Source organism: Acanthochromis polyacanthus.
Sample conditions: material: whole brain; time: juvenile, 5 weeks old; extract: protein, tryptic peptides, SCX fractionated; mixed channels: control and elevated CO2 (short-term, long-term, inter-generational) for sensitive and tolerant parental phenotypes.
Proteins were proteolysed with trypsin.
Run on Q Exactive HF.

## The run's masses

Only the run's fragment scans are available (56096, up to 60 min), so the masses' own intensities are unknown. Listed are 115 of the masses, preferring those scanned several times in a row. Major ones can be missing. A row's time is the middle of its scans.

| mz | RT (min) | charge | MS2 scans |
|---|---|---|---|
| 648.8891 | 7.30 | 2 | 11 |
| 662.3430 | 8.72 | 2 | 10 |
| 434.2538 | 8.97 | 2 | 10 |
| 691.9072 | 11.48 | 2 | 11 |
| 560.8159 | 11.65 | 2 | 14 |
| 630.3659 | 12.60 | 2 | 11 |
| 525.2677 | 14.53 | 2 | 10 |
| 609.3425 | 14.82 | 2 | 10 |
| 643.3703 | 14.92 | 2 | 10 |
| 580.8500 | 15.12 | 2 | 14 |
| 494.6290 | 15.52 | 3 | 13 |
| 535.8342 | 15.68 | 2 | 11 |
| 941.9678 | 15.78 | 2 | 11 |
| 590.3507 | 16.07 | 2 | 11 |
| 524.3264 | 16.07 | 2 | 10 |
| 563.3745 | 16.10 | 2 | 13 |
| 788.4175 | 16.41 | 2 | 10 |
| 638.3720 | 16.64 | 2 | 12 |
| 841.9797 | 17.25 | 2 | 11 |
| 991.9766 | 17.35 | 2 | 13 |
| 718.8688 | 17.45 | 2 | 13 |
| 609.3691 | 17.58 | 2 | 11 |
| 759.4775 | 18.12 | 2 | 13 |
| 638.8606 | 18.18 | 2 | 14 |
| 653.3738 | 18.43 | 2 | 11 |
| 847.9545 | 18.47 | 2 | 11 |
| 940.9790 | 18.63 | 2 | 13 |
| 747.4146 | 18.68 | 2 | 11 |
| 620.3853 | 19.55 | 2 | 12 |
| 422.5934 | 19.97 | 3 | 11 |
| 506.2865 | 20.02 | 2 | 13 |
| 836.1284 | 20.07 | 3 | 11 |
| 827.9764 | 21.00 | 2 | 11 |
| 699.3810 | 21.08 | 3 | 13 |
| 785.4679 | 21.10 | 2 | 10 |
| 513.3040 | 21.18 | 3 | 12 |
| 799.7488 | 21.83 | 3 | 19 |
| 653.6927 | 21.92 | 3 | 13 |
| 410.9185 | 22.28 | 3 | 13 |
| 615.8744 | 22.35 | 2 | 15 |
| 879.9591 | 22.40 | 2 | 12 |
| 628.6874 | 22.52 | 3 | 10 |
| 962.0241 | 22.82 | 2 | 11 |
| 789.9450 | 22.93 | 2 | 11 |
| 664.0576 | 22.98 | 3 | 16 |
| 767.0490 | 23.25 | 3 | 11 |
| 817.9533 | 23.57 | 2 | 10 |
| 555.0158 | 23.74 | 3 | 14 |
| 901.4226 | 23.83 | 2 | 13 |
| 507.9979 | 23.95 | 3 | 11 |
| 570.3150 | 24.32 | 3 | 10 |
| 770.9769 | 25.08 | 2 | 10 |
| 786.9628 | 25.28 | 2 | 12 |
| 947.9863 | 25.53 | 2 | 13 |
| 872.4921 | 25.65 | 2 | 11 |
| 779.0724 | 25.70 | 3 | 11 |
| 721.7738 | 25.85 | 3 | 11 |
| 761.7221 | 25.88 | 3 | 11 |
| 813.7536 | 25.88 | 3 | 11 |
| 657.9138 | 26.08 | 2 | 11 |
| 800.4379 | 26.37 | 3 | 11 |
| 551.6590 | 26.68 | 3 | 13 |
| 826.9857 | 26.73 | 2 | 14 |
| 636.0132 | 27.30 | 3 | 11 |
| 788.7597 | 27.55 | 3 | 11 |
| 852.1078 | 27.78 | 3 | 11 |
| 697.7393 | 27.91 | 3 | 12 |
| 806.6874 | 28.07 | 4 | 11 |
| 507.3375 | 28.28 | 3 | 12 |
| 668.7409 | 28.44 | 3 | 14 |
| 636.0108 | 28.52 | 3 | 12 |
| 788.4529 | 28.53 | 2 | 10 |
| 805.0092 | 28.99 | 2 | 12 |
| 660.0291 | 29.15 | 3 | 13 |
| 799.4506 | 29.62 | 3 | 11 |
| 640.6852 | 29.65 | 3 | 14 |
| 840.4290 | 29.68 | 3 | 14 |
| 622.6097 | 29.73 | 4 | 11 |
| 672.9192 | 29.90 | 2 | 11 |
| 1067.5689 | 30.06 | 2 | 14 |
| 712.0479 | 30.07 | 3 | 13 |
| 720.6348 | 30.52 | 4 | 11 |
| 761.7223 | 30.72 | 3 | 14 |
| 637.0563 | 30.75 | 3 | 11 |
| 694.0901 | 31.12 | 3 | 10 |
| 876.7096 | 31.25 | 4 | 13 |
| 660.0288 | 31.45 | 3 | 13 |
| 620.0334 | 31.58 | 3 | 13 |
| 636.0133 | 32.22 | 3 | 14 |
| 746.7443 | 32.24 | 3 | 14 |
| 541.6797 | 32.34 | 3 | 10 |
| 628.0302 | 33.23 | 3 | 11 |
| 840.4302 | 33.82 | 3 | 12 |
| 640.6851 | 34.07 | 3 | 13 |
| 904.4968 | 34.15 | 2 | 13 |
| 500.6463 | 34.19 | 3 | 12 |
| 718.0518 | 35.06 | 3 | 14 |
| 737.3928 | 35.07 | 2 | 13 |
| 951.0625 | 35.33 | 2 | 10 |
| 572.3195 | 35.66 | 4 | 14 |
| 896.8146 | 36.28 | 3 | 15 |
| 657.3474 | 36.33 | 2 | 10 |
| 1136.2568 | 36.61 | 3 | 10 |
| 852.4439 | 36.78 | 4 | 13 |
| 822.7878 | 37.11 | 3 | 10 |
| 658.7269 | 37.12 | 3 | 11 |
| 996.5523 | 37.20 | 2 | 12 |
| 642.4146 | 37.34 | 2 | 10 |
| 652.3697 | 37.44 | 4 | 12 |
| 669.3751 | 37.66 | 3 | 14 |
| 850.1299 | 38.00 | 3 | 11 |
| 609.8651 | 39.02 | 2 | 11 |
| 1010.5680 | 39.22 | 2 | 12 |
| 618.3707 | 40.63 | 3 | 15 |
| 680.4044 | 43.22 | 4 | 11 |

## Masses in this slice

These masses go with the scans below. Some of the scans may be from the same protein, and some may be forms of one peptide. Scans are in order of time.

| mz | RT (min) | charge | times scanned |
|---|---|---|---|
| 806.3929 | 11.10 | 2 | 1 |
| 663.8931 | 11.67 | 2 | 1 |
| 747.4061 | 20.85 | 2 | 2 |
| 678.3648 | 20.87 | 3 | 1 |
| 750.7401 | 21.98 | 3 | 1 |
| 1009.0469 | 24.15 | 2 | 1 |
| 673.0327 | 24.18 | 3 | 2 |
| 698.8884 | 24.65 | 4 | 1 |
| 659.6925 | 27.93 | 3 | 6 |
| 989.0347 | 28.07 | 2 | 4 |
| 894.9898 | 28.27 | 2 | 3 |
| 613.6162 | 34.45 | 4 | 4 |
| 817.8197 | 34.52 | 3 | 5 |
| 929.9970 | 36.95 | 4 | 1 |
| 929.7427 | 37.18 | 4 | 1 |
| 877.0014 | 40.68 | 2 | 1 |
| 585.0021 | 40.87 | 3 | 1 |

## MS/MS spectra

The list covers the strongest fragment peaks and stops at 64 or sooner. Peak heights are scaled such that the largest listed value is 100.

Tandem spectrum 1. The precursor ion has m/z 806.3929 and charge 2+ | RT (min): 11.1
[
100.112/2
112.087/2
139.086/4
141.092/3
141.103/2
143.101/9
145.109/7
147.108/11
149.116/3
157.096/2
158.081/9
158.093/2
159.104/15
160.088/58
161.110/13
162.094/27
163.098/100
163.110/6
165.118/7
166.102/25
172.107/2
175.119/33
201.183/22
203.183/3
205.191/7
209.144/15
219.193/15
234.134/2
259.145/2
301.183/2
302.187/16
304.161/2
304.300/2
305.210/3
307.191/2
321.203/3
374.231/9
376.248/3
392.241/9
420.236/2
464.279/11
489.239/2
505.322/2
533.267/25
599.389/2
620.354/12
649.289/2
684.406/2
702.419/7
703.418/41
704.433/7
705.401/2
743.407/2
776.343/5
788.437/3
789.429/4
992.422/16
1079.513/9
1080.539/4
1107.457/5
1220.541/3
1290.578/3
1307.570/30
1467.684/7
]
Rank 1: (+304.21)-SLDSEQDTQER (secure)
Assignments: 175.119 -> y1+; 304.161 -> y2+; 533.267 -> y4+; 776.343 -> y6+; 992.422 -> y8+; 1107.457 -> y9+; 1220.541 -> y10+; 392.241 -> b1+; 505.322 -> b2+; 620.354 -> b3+; 1079.513 -> b7+; 158.093 -> y1-NH3+; 112.087 -> imm(R-NH3); 305.210 -> whole tag

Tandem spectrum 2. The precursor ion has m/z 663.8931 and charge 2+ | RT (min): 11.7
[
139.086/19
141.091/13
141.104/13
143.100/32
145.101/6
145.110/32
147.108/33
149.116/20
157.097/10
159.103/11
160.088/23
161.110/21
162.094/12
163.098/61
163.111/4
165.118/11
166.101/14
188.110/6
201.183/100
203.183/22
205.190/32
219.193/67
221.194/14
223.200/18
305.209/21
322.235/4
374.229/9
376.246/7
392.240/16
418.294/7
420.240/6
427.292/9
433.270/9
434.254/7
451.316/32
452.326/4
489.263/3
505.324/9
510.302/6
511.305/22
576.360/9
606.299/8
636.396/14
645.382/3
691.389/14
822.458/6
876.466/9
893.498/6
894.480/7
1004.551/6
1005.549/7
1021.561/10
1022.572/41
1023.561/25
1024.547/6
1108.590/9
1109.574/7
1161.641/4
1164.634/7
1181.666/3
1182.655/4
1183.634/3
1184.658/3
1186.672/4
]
Rank 1: (+304.21)-SLADGQK(+304.21) (probable)
Assignments: 451.316 -> y1+; 636.396 -> y3+; 822.458 -> y5+; 392.240 -> b1+; 505.324 -> b2+; 576.360 -> b3+; 691.389 -> b4+; 876.466 -> b6+; 305.209 -> whole tag

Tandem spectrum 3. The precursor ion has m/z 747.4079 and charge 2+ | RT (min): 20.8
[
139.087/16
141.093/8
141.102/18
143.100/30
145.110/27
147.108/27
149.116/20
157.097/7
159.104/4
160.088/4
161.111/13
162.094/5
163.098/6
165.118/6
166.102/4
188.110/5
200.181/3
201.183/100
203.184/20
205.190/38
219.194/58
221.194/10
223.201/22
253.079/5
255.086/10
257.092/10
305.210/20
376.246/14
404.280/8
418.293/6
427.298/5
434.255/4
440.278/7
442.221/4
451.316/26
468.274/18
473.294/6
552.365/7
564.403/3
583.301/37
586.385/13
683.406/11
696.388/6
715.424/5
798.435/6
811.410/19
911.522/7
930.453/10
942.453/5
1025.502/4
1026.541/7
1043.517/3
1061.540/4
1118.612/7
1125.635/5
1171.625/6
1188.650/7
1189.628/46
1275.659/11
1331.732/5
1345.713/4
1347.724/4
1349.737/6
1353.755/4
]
Rank 1: (+304.21)-YDIDMTK(+304.21) (secure)
Assignments: 451.316 -> y1+; 552.365 -> y2+; 683.406 -> y3+; 798.435 -> y4+; 911.522 -> y5+; 1026.541 -> y6+; 468.274 -> b1+; 583.301 -> b2+; 696.388 -> b3+; 811.410 -> b4+; 942.453 -> b5+; 1025.502 -> b6-H2O+; 440.278 -> a1+; 305.210 -> whole tag

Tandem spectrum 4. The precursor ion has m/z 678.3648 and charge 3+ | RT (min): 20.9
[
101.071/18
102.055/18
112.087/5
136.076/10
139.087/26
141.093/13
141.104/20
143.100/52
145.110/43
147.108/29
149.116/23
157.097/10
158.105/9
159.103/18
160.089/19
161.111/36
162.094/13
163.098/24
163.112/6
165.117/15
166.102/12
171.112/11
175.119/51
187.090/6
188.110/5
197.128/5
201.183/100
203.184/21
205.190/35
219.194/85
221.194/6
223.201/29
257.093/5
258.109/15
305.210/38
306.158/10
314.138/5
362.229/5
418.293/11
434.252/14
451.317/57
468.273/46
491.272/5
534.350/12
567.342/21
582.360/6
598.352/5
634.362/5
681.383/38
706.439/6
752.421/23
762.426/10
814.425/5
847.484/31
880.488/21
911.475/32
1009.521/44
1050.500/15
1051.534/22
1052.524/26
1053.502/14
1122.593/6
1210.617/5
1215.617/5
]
Rank 1: (+304.21)-YVNAQEIPTDM(+15.99)K(+304.21) (secure)
Assignments: 451.317 -> y1+; 598.352 -> y2+; 814.425 -> y4+; 911.475 -> y5+; 468.273 -> b1+; 567.342 -> b2+; 681.383 -> b3+; 752.421 -> b4+; 1009.521 -> b6+; 534.350 -> y2-CH4SO+; 847.484 -> y5-CH4SO+; 101.071 -> imm(Q); 102.055 -> imm(E); 136.076 -> imm(Y); 305.210 -> whole tag

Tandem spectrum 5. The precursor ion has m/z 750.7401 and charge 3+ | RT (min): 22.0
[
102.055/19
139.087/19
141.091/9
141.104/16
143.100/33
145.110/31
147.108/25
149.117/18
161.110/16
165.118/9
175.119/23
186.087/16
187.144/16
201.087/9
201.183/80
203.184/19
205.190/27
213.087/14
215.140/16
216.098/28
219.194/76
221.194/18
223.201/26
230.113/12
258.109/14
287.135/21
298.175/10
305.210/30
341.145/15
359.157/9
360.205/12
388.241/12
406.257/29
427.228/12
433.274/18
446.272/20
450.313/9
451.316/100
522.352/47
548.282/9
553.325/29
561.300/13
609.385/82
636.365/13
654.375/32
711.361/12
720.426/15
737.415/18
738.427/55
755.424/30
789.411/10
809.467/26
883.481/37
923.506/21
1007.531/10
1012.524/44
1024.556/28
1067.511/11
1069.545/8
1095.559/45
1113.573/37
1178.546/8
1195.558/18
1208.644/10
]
Rank 1: (+304.21)-TFTTQETITNAESAK(+304.21) (secure)
Assignments: 451.316 -> y1+; 522.352 -> y2+; 609.385 -> y3+; 738.427 -> y4+; 809.467 -> y5+; 923.506 -> y6+; 1024.556 -> y7+; 406.257 -> b1+; 553.325 -> b2+; 654.375 -> b3+; 755.424 -> b4+; 883.481 -> b5+; 1012.524 -> b6+; 1113.573 -> b7+; 720.426 -> y4-H2O+; 1007.531 -> y7-NH3+; 636.365 -> b3-H2O+; 737.415 -> b4-H2O+; 1095.559 -> b7-H2O+; 1208.644 -> b8-H2O+; 186.087 -> int NA; 187.144 -> int TI-CO; 201.087 -> int AE; 215.140 -> int TI; 216.098 -> int TN; 230.113 -> int TQ; 258.109 -> int QE; 287.135 -> int TNA; 341.145 -> int TQE-H2O; 359.157 -> int TQE; 102.055 -> imm(E); 305.210 -> whole tag

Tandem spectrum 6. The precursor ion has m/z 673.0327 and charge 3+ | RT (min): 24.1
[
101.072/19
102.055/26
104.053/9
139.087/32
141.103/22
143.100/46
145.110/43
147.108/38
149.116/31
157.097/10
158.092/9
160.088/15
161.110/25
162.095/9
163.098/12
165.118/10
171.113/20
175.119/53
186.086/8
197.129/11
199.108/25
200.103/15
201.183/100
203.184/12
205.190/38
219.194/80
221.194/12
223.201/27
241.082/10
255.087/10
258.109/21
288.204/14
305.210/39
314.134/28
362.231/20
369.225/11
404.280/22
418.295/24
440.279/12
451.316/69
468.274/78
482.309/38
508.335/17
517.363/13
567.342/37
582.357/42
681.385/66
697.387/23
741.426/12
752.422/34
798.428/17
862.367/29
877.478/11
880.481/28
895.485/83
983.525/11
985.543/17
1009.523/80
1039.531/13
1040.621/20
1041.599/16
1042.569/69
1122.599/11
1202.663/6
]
Against scan 4, this peptide measures about 16.00 Da lighter. Recurring here: that scan's b1+, b2+, b3+, b4+, b6+ and y1+. Moved by the same mass: that scan's y2+ to 582.357, y4+ to 798.428, y5+ to 895.485.
Rank 1: (+304.21)-YVNAQEIPTDMK(+304.21) (secure)
Assignments: 451.316 -> y1+; 582.357 -> y2+; 697.387 -> y3+; 798.428 -> y4+; 895.485 -> y5+; 468.274 -> b1+; 567.342 -> b2+; 681.385 -> b3+; 752.422 -> b4+; 880.481 -> b5+; 1009.523 -> b6+; 1122.599 -> b7+; 877.478 -> y5-H2O+; 440.279 -> a1+; 314.134 -> int PTD; 101.072 -> imm(Q); 102.055 -> imm(E); 104.053 -> imm(M); 305.210 -> whole tag

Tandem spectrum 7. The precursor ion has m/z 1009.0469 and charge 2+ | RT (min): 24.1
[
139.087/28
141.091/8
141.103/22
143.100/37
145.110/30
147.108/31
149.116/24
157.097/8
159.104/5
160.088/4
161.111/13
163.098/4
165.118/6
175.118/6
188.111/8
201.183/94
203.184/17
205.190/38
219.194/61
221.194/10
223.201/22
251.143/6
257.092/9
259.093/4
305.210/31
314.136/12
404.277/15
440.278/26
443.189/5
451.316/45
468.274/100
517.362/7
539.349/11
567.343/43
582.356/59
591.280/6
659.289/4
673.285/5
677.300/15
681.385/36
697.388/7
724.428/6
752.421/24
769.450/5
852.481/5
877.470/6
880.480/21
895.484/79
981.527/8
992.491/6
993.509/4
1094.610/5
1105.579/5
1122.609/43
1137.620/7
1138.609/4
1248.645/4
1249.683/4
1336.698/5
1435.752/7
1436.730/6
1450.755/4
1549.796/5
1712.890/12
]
Same neutral mass as scan 6, in a different charge state and at about the same time. Recurring here: scan 6's b3+, b4+, b5+, b7+, y1+, y2+, y3+ and y5+.
Rank 1: (+304.21)-YVNAQEIPTDMK(+304.21) (secure)
Assignments: 451.316 -> y1+; 582.356 -> y2+; 697.388 -> y3+; 895.484 -> y5+; 1137.620 -> y7+; 1336.698 -> y9+; 1450.755 -> y10+; 1549.796 -> y11+; 468.274 -> b1+; 567.343 -> b2+; 681.385 -> b3+; 752.421 -> b4+; 880.480 -> b5+; 1122.609 -> b7+; 877.470 -> y5-H2O+; 1248.645 -> y8-NH3+; 992.491 -> b6-NH3+; 1105.579 -> b7-NH3+; 440.278 -> a1+; 539.349 -> a2+; 724.428 -> a4+; 852.481 -> a5+; 1094.610 -> a7+; 314.136 -> int PTD; 443.189 -> int NAQE; 305.210 -> whole tag

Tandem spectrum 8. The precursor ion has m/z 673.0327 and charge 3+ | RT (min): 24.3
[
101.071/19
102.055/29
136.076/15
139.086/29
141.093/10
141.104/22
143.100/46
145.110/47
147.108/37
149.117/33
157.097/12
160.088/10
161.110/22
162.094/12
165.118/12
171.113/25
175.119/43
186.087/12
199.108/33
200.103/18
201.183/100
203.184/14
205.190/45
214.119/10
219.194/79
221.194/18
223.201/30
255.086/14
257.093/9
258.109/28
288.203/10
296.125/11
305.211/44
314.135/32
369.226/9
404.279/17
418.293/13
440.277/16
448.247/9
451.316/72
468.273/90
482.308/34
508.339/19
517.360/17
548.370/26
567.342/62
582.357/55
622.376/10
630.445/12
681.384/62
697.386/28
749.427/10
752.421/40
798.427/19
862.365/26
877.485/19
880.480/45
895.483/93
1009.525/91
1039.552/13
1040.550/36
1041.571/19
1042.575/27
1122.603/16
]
Same precursor as scan 6 and at about the same time. The peaks in common include that scan's b5+, b6+, b7+, y1+, y2+, y3+, y4+ and y5+.
Rank 1: (+304.21)-YVNAQEIPTDMK(+304.21) (secure)
Assignments: 451.316 -> y1+; 582.357 -> y2+; 697.386 -> y3+; 798.427 -> y4+; 895.483 -> y5+; 448.247 -> y5++; 468.273 -> b1+; 567.342 -> b2+; 681.384 -> b3+; 752.421 -> b4+; 880.480 -> b5+; 1009.525 -> b6+; 1122.603 -> b7+; 440.277 -> a1+; 296.125 -> int PTD-H2O; 314.135 -> int PTD; 101.071 -> imm(Q); 102.055 -> imm(E); 136.076 -> imm(Y); 305.211 -> whole tag

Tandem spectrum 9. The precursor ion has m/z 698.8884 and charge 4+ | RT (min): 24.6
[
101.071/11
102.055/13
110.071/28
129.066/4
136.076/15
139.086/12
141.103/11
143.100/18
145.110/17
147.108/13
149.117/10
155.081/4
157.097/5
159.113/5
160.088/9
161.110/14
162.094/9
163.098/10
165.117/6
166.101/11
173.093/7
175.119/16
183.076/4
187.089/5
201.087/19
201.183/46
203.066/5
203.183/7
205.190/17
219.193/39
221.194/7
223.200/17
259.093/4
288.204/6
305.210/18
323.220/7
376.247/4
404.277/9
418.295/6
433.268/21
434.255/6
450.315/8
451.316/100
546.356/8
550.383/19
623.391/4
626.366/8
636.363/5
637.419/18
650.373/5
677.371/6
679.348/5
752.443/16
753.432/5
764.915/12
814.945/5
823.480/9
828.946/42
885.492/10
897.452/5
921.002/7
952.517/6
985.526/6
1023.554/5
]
Rank 1: (+304.21)-QLTEERPLQEQIAEADSVK(+304.21) (secure)
Assignments: 451.316 -> y1+; 550.383 -> y2+; 637.419 -> y3+; 752.443 -> y4+; 823.480 -> y5+; 952.517 -> y6+; 1023.554 -> y7+; 433.268 -> b1+; 546.356 -> b2+; 636.363 -> b8++; 764.915 -> b10++; 828.946 -> b11++; 885.492 -> b12++; 921.002 -> b13++; 985.526 -> b14++; 101.071 -> imm(Q); 102.055 -> imm(E); 305.210 -> whole tag

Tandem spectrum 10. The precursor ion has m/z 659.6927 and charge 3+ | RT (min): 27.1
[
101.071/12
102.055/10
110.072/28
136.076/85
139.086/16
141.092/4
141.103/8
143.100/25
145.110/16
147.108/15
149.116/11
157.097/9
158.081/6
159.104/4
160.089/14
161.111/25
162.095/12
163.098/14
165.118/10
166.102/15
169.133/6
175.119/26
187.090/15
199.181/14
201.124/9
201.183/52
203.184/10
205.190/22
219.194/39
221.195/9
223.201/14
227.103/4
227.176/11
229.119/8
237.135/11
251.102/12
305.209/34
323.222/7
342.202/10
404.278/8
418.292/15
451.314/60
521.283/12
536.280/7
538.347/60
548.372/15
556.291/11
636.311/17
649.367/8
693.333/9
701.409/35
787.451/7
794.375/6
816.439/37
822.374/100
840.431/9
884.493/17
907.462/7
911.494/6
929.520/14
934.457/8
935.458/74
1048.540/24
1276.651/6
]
Rank 1: (+304.21)-TDDGEILLDYSK(+304.21) (secure)
Assignments: 451.314 -> y1+; 538.347 -> y2+; 701.409 -> y3+; 816.439 -> y4+; 929.520 -> y5+; 521.283 -> b2+; 636.311 -> b3+; 693.333 -> b4+; 822.374 -> b5+; 935.458 -> b6+; 1048.540 -> b7+; 1276.651 -> b9+; 342.202 -> y3-H2O++; 794.375 -> a5+; 907.462 -> a6+; 199.181 -> int IL-CO; 201.124 -> int LD-CO; 227.176 -> int IL; 229.119 -> int LD; 251.102 -> int YS; 102.055 -> imm(E); 136.076 -> imm(Y); 305.209 -> whole tag

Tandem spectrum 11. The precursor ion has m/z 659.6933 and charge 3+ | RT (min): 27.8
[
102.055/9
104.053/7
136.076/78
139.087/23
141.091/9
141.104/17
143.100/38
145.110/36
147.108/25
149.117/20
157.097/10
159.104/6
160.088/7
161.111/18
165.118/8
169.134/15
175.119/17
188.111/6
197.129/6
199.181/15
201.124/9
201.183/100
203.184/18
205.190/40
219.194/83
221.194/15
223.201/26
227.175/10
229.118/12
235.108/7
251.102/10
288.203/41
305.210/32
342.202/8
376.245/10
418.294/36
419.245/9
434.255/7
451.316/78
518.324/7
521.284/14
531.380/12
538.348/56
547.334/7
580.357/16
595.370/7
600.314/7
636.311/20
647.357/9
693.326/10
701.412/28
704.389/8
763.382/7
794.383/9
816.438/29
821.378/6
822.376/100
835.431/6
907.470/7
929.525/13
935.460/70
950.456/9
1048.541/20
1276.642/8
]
The same precursor as scan 10. The peaks in common include that scan's b6+, b7+, b9+, y1+, y2+, y3+, y4+ and y5+.
Rank 1: (+304.21)-TDDGEILLDYSK(+304.21) (secure)
Assignments: 451.316 -> y1+; 538.348 -> y2+; 701.412 -> y3+; 816.438 -> y4+; 929.525 -> y5+; 521.284 -> b2+; 636.311 -> b3+; 693.326 -> b4+; 822.376 -> b5+; 935.460 -> b6+; 1048.541 -> b7+; 1276.642 -> b9+; 342.202 -> y3-H2O++; 794.383 -> a5+; 907.470 -> a6+; 102.055 -> imm(E); 136.076 -> imm(Y); 305.210 -> whole tag

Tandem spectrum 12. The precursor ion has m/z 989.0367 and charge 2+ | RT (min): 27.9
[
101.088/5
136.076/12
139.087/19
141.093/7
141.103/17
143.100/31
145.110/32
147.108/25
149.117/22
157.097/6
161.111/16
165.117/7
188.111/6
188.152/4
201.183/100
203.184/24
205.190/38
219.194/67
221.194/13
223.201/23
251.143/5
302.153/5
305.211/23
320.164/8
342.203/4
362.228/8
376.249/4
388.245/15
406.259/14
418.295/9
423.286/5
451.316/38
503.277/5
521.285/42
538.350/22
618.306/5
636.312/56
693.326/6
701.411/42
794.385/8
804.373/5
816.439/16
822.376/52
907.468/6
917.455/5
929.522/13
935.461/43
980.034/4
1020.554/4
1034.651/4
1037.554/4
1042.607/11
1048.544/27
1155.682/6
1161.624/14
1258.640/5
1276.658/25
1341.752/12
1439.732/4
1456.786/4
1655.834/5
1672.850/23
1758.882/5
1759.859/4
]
The same neutral mass as scan 11, at another charge and at about the same time. Recurring here: that scan's b6+, b7+, b9+, y1+, y2+, y3+, y4+ and y5+.
Rank 1: (+304.21)-TDDGEILLDYSK(+304.21) (secure)
Assignments: 451.316 -> y1+; 538.350 -> y2+; 701.411 -> y3+; 816.439 -> y4+; 929.522 -> y5+; 1042.607 -> y6+; 1155.682 -> y7+; 1341.752 -> y9+; 1456.786 -> y10+; 406.259 -> b1+; 521.285 -> b2+; 636.312 -> b3+; 822.376 -> b5+; 935.461 -> b6+; 1048.544 -> b7+; 1161.624 -> b8+; 1276.658 -> b9+; 503.277 -> b2-H2O+; 618.306 -> b3-H2O+; 917.455 -> b6-H2O+; 1258.640 -> b9-H2O+; 794.385 -> a5+; 907.468 -> a6+; 1020.554 -> a7+; 980.034 -> prec-H2O++; 342.203 -> int LLD; 136.076 -> imm(Y); 305.211 -> whole tag

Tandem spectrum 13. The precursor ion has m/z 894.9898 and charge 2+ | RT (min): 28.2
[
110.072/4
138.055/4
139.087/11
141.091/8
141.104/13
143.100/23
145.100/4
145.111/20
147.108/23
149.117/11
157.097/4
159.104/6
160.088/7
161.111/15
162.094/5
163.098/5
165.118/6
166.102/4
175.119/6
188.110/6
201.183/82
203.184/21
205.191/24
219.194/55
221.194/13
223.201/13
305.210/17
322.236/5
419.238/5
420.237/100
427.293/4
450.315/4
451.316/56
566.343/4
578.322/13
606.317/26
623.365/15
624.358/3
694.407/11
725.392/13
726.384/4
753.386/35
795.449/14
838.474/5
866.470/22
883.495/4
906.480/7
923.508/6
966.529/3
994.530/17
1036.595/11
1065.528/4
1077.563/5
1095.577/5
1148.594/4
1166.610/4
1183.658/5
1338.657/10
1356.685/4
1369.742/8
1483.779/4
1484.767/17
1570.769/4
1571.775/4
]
Rank 1: (+304.21)-DWFLQTAGDK(+304.21) (secure)
Assignments: 451.316 -> y1+; 566.343 -> y2+; 623.365 -> y3+; 694.407 -> y4+; 795.449 -> y5+; 923.508 -> y6+; 1036.595 -> y7+; 1183.658 -> y8+; 1369.742 -> y9+; 420.237 -> b1+; 606.317 -> b2+; 753.386 -> b3+; 866.470 -> b4+; 994.530 -> b5+; 1095.577 -> b6+; 1166.610 -> b7+; 1338.657 -> b9+; 906.480 -> y6-NH3+; 1077.563 -> b6-H2O+; 1148.594 -> b7-H2O+; 578.322 -> a2+; 725.392 -> a3+; 838.474 -> a4+; 966.529 -> a5+; 305.210 -> whole tag

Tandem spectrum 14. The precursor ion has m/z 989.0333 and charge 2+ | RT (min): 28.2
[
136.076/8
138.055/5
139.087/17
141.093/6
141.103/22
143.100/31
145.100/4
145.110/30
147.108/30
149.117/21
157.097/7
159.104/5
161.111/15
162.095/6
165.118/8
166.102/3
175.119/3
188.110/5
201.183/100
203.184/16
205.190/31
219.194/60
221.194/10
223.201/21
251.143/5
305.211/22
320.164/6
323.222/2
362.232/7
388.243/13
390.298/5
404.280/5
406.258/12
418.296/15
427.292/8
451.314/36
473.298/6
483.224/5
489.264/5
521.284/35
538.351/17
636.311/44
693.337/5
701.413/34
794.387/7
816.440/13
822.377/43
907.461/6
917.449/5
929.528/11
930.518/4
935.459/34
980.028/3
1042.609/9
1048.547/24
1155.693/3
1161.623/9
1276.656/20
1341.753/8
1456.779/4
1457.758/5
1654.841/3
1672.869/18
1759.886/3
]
Same neutral mass as scan 10, in a different charge state. The peaks in common include that scan's b6+, b7+, b9+, y1+, y2+, y3+, y4+ and y5+.
Rank 1: (+304.21)-TDDGEILLDYSK(+304.21) (secure)
Assignments: 451.314 -> y1+; 538.351 -> y2+; 701.413 -> y3+; 816.440 -> y4+; 929.528 -> y5+; 1042.609 -> y6+; 1155.693 -> y7+; 1341.753 -> y9+; 1456.779 -> y10+; 406.258 -> b1+; 521.284 -> b2+; 636.311 -> b3+; 693.337 -> b4+; 822.377 -> b5+; 935.459 -> b6+; 1048.547 -> b7+; 1161.623 -> b8+; 1276.656 -> b9+; 917.449 -> b6-H2O+; 794.387 -> a5+; 907.461 -> a6+; 980.028 -> prec-H2O++; 136.076 -> imm(Y); 305.211 -> whole tag

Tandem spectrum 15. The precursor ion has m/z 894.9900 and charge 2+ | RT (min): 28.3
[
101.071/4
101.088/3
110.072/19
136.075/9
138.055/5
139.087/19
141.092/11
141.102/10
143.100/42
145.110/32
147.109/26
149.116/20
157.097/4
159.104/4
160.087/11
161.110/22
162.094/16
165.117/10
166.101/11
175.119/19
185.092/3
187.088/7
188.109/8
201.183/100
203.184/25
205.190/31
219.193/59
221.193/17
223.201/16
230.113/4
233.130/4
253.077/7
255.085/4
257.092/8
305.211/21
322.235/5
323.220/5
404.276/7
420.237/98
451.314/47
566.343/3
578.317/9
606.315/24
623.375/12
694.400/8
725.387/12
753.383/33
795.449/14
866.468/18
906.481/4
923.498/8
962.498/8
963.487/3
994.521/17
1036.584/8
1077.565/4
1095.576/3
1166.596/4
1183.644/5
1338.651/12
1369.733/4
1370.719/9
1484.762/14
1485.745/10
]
Same precursor as scan 13 and at about the same time. The peaks in common include that scan's y1+, y2+, y4+, y5+, y6+, y7+, y8+ and y9+.
Rank 1: (+304.21)-DWFLQTAGDK(+304.21) (secure)
Assignments: 451.314 -> y1+; 566.343 -> y2+; 694.400 -> y4+; 795.449 -> y5+; 923.498 -> y6+; 1036.584 -> y7+; 1183.644 -> y8+; 1369.733 -> y9+; 420.237 -> b1+; 606.315 -> b2+; 753.383 -> b3+; 866.468 -> b4+; 994.521 -> b5+; 1095.576 -> b6+; 1166.596 -> b7+; 1338.651 -> b9+; 906.481 -> y6-NH3+; 1077.565 -> b6-H2O+; 578.317 -> a2+; 725.387 -> a3+; 230.113 -> int TAG; 101.071 -> imm(Q); 305.211 -> whole tag

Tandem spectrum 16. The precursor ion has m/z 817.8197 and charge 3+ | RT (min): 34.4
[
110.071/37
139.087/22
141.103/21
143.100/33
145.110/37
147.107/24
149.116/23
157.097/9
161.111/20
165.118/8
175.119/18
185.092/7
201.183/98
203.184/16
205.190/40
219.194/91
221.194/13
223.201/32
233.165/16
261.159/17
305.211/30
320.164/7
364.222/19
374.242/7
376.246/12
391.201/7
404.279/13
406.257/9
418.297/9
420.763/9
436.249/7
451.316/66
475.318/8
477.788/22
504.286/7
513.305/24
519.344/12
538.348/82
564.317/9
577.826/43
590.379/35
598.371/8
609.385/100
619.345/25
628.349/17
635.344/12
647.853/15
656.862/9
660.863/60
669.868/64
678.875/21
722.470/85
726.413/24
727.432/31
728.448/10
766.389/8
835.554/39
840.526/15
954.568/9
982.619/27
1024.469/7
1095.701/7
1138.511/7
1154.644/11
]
Rank 1: (+304.21)-TLAHLNAETTLFIIASK(+304.21) (secure)
Assignments: 451.316 -> y1+; 538.348 -> y2+; 609.385 -> y3+; 722.470 -> y4+; 835.554 -> y5+; 982.619 -> y6+; 1095.701 -> y7+; 406.257 -> b1+; 519.344 -> b2+; 590.379 -> b3+; 727.432 -> b4+; 364.222 -> b4++; 840.526 -> b5+; 420.763 -> b5++; 954.568 -> b6+; 477.788 -> b6++; 513.305 -> b7++; 1154.644 -> b8+; 577.826 -> b8++; 628.349 -> b9++; 678.875 -> b10++; 619.345 -> b9-H2O++; 669.868 -> b10-H2O++; 726.413 -> b11-H2O++; 233.165 -> int LF-CO; 261.159 -> int LF; 374.242 -> int LFI; 110.071 -> imm(H); 305.211 -> whole tag

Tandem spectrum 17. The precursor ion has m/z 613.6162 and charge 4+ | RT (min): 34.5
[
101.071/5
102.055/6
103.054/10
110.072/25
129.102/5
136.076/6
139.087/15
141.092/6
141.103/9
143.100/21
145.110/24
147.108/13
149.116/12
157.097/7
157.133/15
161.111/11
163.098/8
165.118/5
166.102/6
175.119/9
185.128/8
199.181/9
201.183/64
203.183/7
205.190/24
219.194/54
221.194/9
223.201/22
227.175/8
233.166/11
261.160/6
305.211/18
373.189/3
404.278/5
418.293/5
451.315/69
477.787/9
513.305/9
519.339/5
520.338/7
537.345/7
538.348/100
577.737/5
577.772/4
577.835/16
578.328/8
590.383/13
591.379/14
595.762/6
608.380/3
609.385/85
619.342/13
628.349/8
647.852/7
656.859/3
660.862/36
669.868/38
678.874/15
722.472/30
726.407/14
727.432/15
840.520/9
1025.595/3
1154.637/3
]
Same neutral mass as scan 16, at another charge and at about the same time. Shared peaks include that scan's b8+, b8++, b9++, b10++, y1+, y2+, y3+ and y4+.
Rank 1: (+304.21)-TLAHLNAETTLFIIASK(+304.21) (secure)
Assignments: 451.315 -> y1+; 538.348 -> y2+; 609.385 -> y3+; 722.472 -> y4+; 519.339 -> b2+; 590.383 -> b3+; 727.432 -> b4+; 840.520 -> b5+; 477.787 -> b6++; 1025.595 -> b7+; 513.305 -> b7++; 1154.637 -> b8+; 577.835 -> b8++; 628.349 -> b9++; 678.874 -> b10++; 520.338 -> y2-H2O+; 591.379 -> y3-H2O+; 619.342 -> b9-H2O++; 669.868 -> b10-H2O++; 726.407 -> b11-H2O++; 157.133 -> int LA-CO; 185.128 -> int LA; 199.181 -> int II-CO; 227.175 -> int II; 233.166 -> int LF-CO; 261.160 -> int LF; 102.055 -> imm(E); 110.072 -> imm(H); 305.211 -> whole tag

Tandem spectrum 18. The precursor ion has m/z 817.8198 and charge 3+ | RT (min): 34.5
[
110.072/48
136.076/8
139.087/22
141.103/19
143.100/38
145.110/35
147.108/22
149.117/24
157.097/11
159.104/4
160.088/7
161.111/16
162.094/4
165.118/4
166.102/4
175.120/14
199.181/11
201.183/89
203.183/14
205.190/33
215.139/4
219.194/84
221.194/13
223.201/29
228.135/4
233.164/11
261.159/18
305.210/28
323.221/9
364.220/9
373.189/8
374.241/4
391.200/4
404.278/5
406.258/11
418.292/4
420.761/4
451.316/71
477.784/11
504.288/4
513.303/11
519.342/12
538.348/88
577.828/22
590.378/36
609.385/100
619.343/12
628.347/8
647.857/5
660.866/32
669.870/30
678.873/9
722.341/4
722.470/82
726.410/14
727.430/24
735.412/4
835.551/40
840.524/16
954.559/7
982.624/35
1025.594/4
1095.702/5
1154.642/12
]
The same precursor as scan 16 and at about the same time. Shared peaks include scan 16's b10++, y1+, y2+, y3+, y4+, y5+, y6+ and y7+.
Rank 1: (+304.21)-TLAHLNAETTLFIIASK(+304.21) (secure)
Assignments: 451.316 -> y1+; 538.348 -> y2+; 609.385 -> y3+; 722.470 -> y4+; 835.551 -> y5+; 982.624 -> y6+; 1095.702 -> y7+; 406.258 -> b1+; 519.342 -> b2+; 590.378 -> b3+; 727.430 -> b4+; 364.220 -> b4++; 840.524 -> b5+; 420.761 -> b5++; 954.559 -> b6+; 477.784 -> b6++; 1025.594 -> b7+; 513.303 -> b7++; 1154.642 -> b8+; 577.828 -> b8++; 628.347 -> b9++; 678.873 -> b10++; 735.412 -> b11++; 619.343 -> b9-H2O++; 669.870 -> b10-H2O++; 726.410 -> b11-H2O++; 215.139 -> int TL; 228.135 -> int LN; 233.164 -> int LF-CO; 261.159 -> int LF; 374.241 -> int LFI; 110.072 -> imm(H); 305.210 -> whole tag

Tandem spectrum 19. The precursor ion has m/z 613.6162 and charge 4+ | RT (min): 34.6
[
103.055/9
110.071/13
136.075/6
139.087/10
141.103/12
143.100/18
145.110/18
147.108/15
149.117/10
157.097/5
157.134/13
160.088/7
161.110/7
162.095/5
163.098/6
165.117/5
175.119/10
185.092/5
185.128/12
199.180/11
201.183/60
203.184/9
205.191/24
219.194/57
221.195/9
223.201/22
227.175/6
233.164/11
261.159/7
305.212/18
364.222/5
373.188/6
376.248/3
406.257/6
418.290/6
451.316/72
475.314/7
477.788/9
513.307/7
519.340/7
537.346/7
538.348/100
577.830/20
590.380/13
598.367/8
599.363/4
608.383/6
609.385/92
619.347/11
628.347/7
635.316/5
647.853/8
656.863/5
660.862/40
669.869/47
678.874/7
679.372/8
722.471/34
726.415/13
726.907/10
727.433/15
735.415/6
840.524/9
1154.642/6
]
The same precursor as scan 17 and at about the same time. Recurring here: scan 17's b8+, b8++, b9++, b10++, y1+, y2+, y3+ and y4+.
Rank 1: (+304.21)-TLAHLNAETTLFIIASK(+304.21) (secure)
Assignments: 451.316 -> y1+; 538.348 -> y2+; 609.385 -> y3+; 722.471 -> y4+; 406.257 -> b1+; 519.340 -> b2+; 590.380 -> b3+; 727.433 -> b4+; 364.222 -> b4++; 840.524 -> b5+; 477.788 -> b6++; 513.307 -> b7++; 1154.642 -> b8+; 577.830 -> b8++; 628.347 -> b9++; 678.874 -> b10++; 735.415 -> b11++; 619.347 -> b9-H2O++; 669.869 -> b10-H2O++; 726.415 -> b11-H2O++; 726.907 -> b11-NH3++; 157.134 -> int LA-CO; 185.128 -> int LA; 199.180 -> int II-CO; 227.175 -> int II; 233.164 -> int LF-CO; 261.159 -> int LF; 110.071 -> imm(H); 305.212 -> whole tag; 679.372 -> b10++ 13C

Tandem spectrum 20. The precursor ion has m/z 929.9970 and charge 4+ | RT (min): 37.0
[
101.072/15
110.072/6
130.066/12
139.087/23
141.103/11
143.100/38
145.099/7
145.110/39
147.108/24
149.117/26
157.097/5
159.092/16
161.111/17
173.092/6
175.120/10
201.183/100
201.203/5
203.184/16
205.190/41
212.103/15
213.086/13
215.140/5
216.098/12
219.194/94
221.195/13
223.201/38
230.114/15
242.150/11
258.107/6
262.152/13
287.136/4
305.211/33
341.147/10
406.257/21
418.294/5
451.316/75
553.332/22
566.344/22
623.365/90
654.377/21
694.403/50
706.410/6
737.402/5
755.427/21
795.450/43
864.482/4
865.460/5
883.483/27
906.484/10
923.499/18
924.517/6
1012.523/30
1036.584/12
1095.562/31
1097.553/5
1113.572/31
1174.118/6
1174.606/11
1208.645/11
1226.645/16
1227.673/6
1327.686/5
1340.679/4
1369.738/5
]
Rank 1: (+304.21)-TFTTQETITNAESAK(+304.21)DWFLQTAGDK(+304.21) with an M+1 precursor (probable)
Assignments: 451.316 -> y1+; 566.344 -> y2+; 623.365 -> y3+; 694.403 -> y4+; 795.450 -> y5+; 923.499 -> y6+; 1036.584 -> y7+; 1369.738 -> y9+; 406.257 -> b1+; 553.332 -> b2+; 654.377 -> b3+; 755.427 -> b4+; 883.483 -> b5+; 1012.523 -> b6+; 1113.572 -> b7+; 1226.645 -> b8+; 1327.686 -> b9+; 1174.118 -> b16++; 1340.679 -> b18++; 906.484 -> y6-NH3+; 737.402 -> b4-H2O+; 865.460 -> b5-H2O+; 1095.562 -> b7-H2O+; 1208.645 -> b8-H2O+; 145.099 -> int TA-CO; 173.092 -> int TA; 212.103 -> int TQ-H2O; 215.140 -> int TI; 216.098 -> int TN; 230.114 -> int TQ; 242.150 -> int LQ; 258.107 -> int QE; 287.136 -> int TNA; 101.072 -> imm(Q); 159.092 -> imm(W); 305.211 -> whole tag

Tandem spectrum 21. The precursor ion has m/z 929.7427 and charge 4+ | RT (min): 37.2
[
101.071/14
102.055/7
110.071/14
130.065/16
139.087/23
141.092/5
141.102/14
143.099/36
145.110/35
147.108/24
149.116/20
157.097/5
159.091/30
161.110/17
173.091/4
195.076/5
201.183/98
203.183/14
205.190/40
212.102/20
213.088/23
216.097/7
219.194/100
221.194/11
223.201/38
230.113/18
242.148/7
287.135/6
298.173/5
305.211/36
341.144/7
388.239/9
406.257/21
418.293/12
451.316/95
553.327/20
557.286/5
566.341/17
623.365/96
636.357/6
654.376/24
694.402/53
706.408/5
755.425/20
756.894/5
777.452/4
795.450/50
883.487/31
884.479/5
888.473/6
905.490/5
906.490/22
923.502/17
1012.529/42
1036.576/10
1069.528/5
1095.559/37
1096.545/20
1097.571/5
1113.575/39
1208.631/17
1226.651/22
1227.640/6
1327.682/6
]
Relative to scan 5, this peptide measures about 1465.74 Da heavier. Recurring here: that scan's b1+, b2+, b3+, b4+, b5+, b6+, b7+ and y1+.
Rank 1: (+304.21)-TFTTQETITNAESAK(+304.21)DWFLQTAGDK(+304.21) (secure)
Assignments: 451.316 -> y1+; 566.341 -> y2+; 623.365 -> y3+; 694.402 -> y4+; 795.450 -> y5+; 923.502 -> y6+; 1036.576 -> y7+; 406.257 -> b1+; 553.327 -> b2+; 654.376 -> b3+; 755.425 -> b4+; 883.487 -> b5+; 1012.529 -> b6+; 1113.575 -> b7+; 1226.651 -> b8+; 1327.682 -> b9+; 777.452 -> y5-H2O+; 905.490 -> y6-H2O+; 906.490 -> y6-NH3+; 636.357 -> b3-H2O+; 1095.559 -> b7-H2O+; 1096.545 -> b7-NH3+; 1208.631 -> b8-H2O+; 173.091 -> int TA; 212.102 -> int TQ-H2O; 216.097 -> int TN; 230.113 -> int TQ; 242.148 -> int LQ; 287.135 -> int TNA; 101.071 -> imm(Q); 102.055 -> imm(E); 159.091 -> imm(W); 305.211 -> whole tag

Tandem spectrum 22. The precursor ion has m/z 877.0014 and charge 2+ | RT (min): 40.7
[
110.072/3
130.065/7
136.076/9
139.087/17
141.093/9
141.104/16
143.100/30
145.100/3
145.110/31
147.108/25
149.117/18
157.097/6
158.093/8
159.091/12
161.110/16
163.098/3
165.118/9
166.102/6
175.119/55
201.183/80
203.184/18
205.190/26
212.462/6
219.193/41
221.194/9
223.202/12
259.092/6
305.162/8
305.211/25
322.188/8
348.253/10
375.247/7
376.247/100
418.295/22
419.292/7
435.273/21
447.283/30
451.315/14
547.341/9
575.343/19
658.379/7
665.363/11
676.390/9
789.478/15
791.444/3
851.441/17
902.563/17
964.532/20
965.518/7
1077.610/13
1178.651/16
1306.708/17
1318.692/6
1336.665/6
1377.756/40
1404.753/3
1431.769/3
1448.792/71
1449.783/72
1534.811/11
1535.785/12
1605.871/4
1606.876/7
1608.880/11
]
Rank 1: (+304.21)-AAQTLLWTELFR (secure)
Assignments: 175.119 -> y1+; 322.188 -> y2+; 435.273 -> y3+; 665.363 -> y5+; 851.441 -> y6+; 964.532 -> y7+; 1077.610 -> y8+; 1178.651 -> y9+; 1306.708 -> y10+; 1377.756 -> y11+; 376.247 -> b1+; 447.283 -> b2+; 575.343 -> b3+; 676.390 -> b4+; 789.478 -> b5+; 902.563 -> b6+; 158.093 -> y1-NH3+; 305.162 -> y2-NH3+; 658.379 -> b4-H2O+; 348.253 -> a1+; 419.292 -> a2+; 547.341 -> a3+; 159.091 -> imm(W); 305.211 -> whole tag

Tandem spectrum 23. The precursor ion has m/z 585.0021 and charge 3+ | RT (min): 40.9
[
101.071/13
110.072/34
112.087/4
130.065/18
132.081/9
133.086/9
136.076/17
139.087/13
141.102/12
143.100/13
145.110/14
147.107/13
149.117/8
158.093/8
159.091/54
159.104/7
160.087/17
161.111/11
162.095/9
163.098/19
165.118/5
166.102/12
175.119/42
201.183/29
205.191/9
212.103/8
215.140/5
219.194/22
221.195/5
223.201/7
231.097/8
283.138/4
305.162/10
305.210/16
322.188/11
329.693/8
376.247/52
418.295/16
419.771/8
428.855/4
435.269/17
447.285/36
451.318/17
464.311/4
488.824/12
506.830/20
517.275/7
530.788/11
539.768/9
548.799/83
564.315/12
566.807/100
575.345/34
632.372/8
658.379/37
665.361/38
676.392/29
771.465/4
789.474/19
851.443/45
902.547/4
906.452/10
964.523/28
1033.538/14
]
Same neutral mass as scan 22, at another charge and at about the same time. The peaks in common include scan 22's b5+, b6+, y1+, y2+, y3+, y5+, y6+ and y7+.
Rank 1: (+304.21)-AAQTLLWTELFR (secure)
Assignments: 175.119 -> y1+; 322.188 -> y2+; 435.269 -> y3+; 564.315 -> y4+; 665.361 -> y5+; 851.443 -> y6+; 964.523 -> y7+; 376.247 -> b1+; 447.285 -> b2+; 575.345 -> b3+; 676.392 -> b4+; 789.474 -> b5+; 902.547 -> b6+; 158.093 -> y1-NH3+; 305.162 -> y2-NH3+; 530.788 -> y8-NH3++; 658.379 -> b4-H2O+; 771.465 -> b5-H2O+; 215.140 -> int TL; 231.097 -> int TE; 101.071 -> imm(Q); 112.087 -> imm(R-NH3); 159.091 -> imm(W); 305.210 -> whole tag

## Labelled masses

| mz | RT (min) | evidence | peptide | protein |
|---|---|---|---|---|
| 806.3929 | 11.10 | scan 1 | (+304.21)-SLDSEQDTQER | Secretogranin-3 (A0A3Q1GQA9) |
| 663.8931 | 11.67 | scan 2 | (+304.21)-SLADGQK(+304.21) | Secretogranin-3 (A0A3Q1GQA9) |
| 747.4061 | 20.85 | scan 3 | (+304.21)-YDIDMTK(+304.21) | NADH dehydrogenase [ubiquinone] iron-sulfur protein 8, mitochondrial (A0A3Q1FR88) |
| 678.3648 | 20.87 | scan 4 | (+304.21)-YVNAQEIPTDM(+15.99)K(+304.21) | NADH dehydrogenase [ubiquinone] iron-sulfur protein 8, mitochondrial (A0A3Q1FR88) |
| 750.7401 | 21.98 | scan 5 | (+304.21)-TFTTQETITNAESAK(+304.21) | Glucose-6-phosphate isomerase (A0A3Q1G0C1) |
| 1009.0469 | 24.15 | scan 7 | (+304.21)-YVNAQEIPTDMK(+304.21) | NADH dehydrogenase [ubiquinone] iron-sulfur protein 8, mitochondrial (A0A3Q1FR88) |
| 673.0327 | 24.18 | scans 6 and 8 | (+304.21)-YVNAQEIPTDMK(+304.21) | NADH dehydrogenase [ubiquinone] iron-sulfur protein 8, mitochondrial (A0A3Q1FR88) |
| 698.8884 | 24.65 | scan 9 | (+304.21)-QLTEERPLQEQIAEADSVK(+304.21) | Secretogranin-3 (A0A3Q1GQA9) |
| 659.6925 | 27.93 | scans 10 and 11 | (+304.21)-TDDGEILLDYSK(+304.21) | Glucose-6-phosphate isomerase (A0A3Q1G0C1) |
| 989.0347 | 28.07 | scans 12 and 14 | (+304.21)-TDDGEILLDYSK(+304.21) | Glucose-6-phosphate isomerase (A0A3Q1G0C1) |
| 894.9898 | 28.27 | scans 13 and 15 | (+304.21)-DWFLQTAGDK(+304.21) | Glucose-6-phosphate isomerase (A0A3Q1G0C1) |
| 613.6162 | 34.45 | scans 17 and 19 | (+304.21)-TLAHLNAETTLFIIASK(+304.21) | Glucose-6-phosphate isomerase (A0A3Q1G0C1) |
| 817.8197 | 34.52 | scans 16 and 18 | (+304.21)-TLAHLNAETTLFIIASK(+304.21) | Glucose-6-phosphate isomerase (A0A3Q1G0C1) |
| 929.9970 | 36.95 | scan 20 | (+304.21)-TFTTQETITNAESAK(+304.21)DWFLQTAGDK(+304.21) with an M+1 precursor | Glucose-6-phosphate isomerase (A0A3Q1G0C1) |
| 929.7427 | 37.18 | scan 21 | (+304.21)-TFTTQETITNAESAK(+304.21)DWFLQTAGDK(+304.21) | Glucose-6-phosphate isomerase (A0A3Q1G0C1) |
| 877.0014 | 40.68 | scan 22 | (+304.21)-AAQTLLWTELFR | NADH dehydrogenase [ubiquinone] iron-sulfur protein 8, mitochondrial (A0A3Q1FR88) |
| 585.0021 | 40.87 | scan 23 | (+304.21)-AAQTLLWTELFR | NADH dehydrogenase [ubiquinone] iron-sulfur protein 8, mitochondrial (A0A3Q1FR88) |

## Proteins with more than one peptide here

- Scans 1, 2 and 9: 3 peptides of Secretogranin-3 (A0A3Q1GQA9). These scans cover residues 42-60, 89-95 and 311-321 of its 487 residues.
- Scans 3, 4, 6, 7, 8, 22 and 23: 3 peptides of NADH dehydrogenase [ubiquinone] iron-sulfur protein 8, mitochondrial (A0A3Q1FR88). These scans cover residues 38-49, 55-66 and 143-149 of its 210 residues.
- Scans 5, 10, 11, 12, 13, 14, 15, 16, 17, 18, 19, 20 and 21: 5 peptides of Glucose-6-phosphate isomerase (A0A3Q1G0C1). These scans cover residues 48-59 and 187-228 of its 527 residues.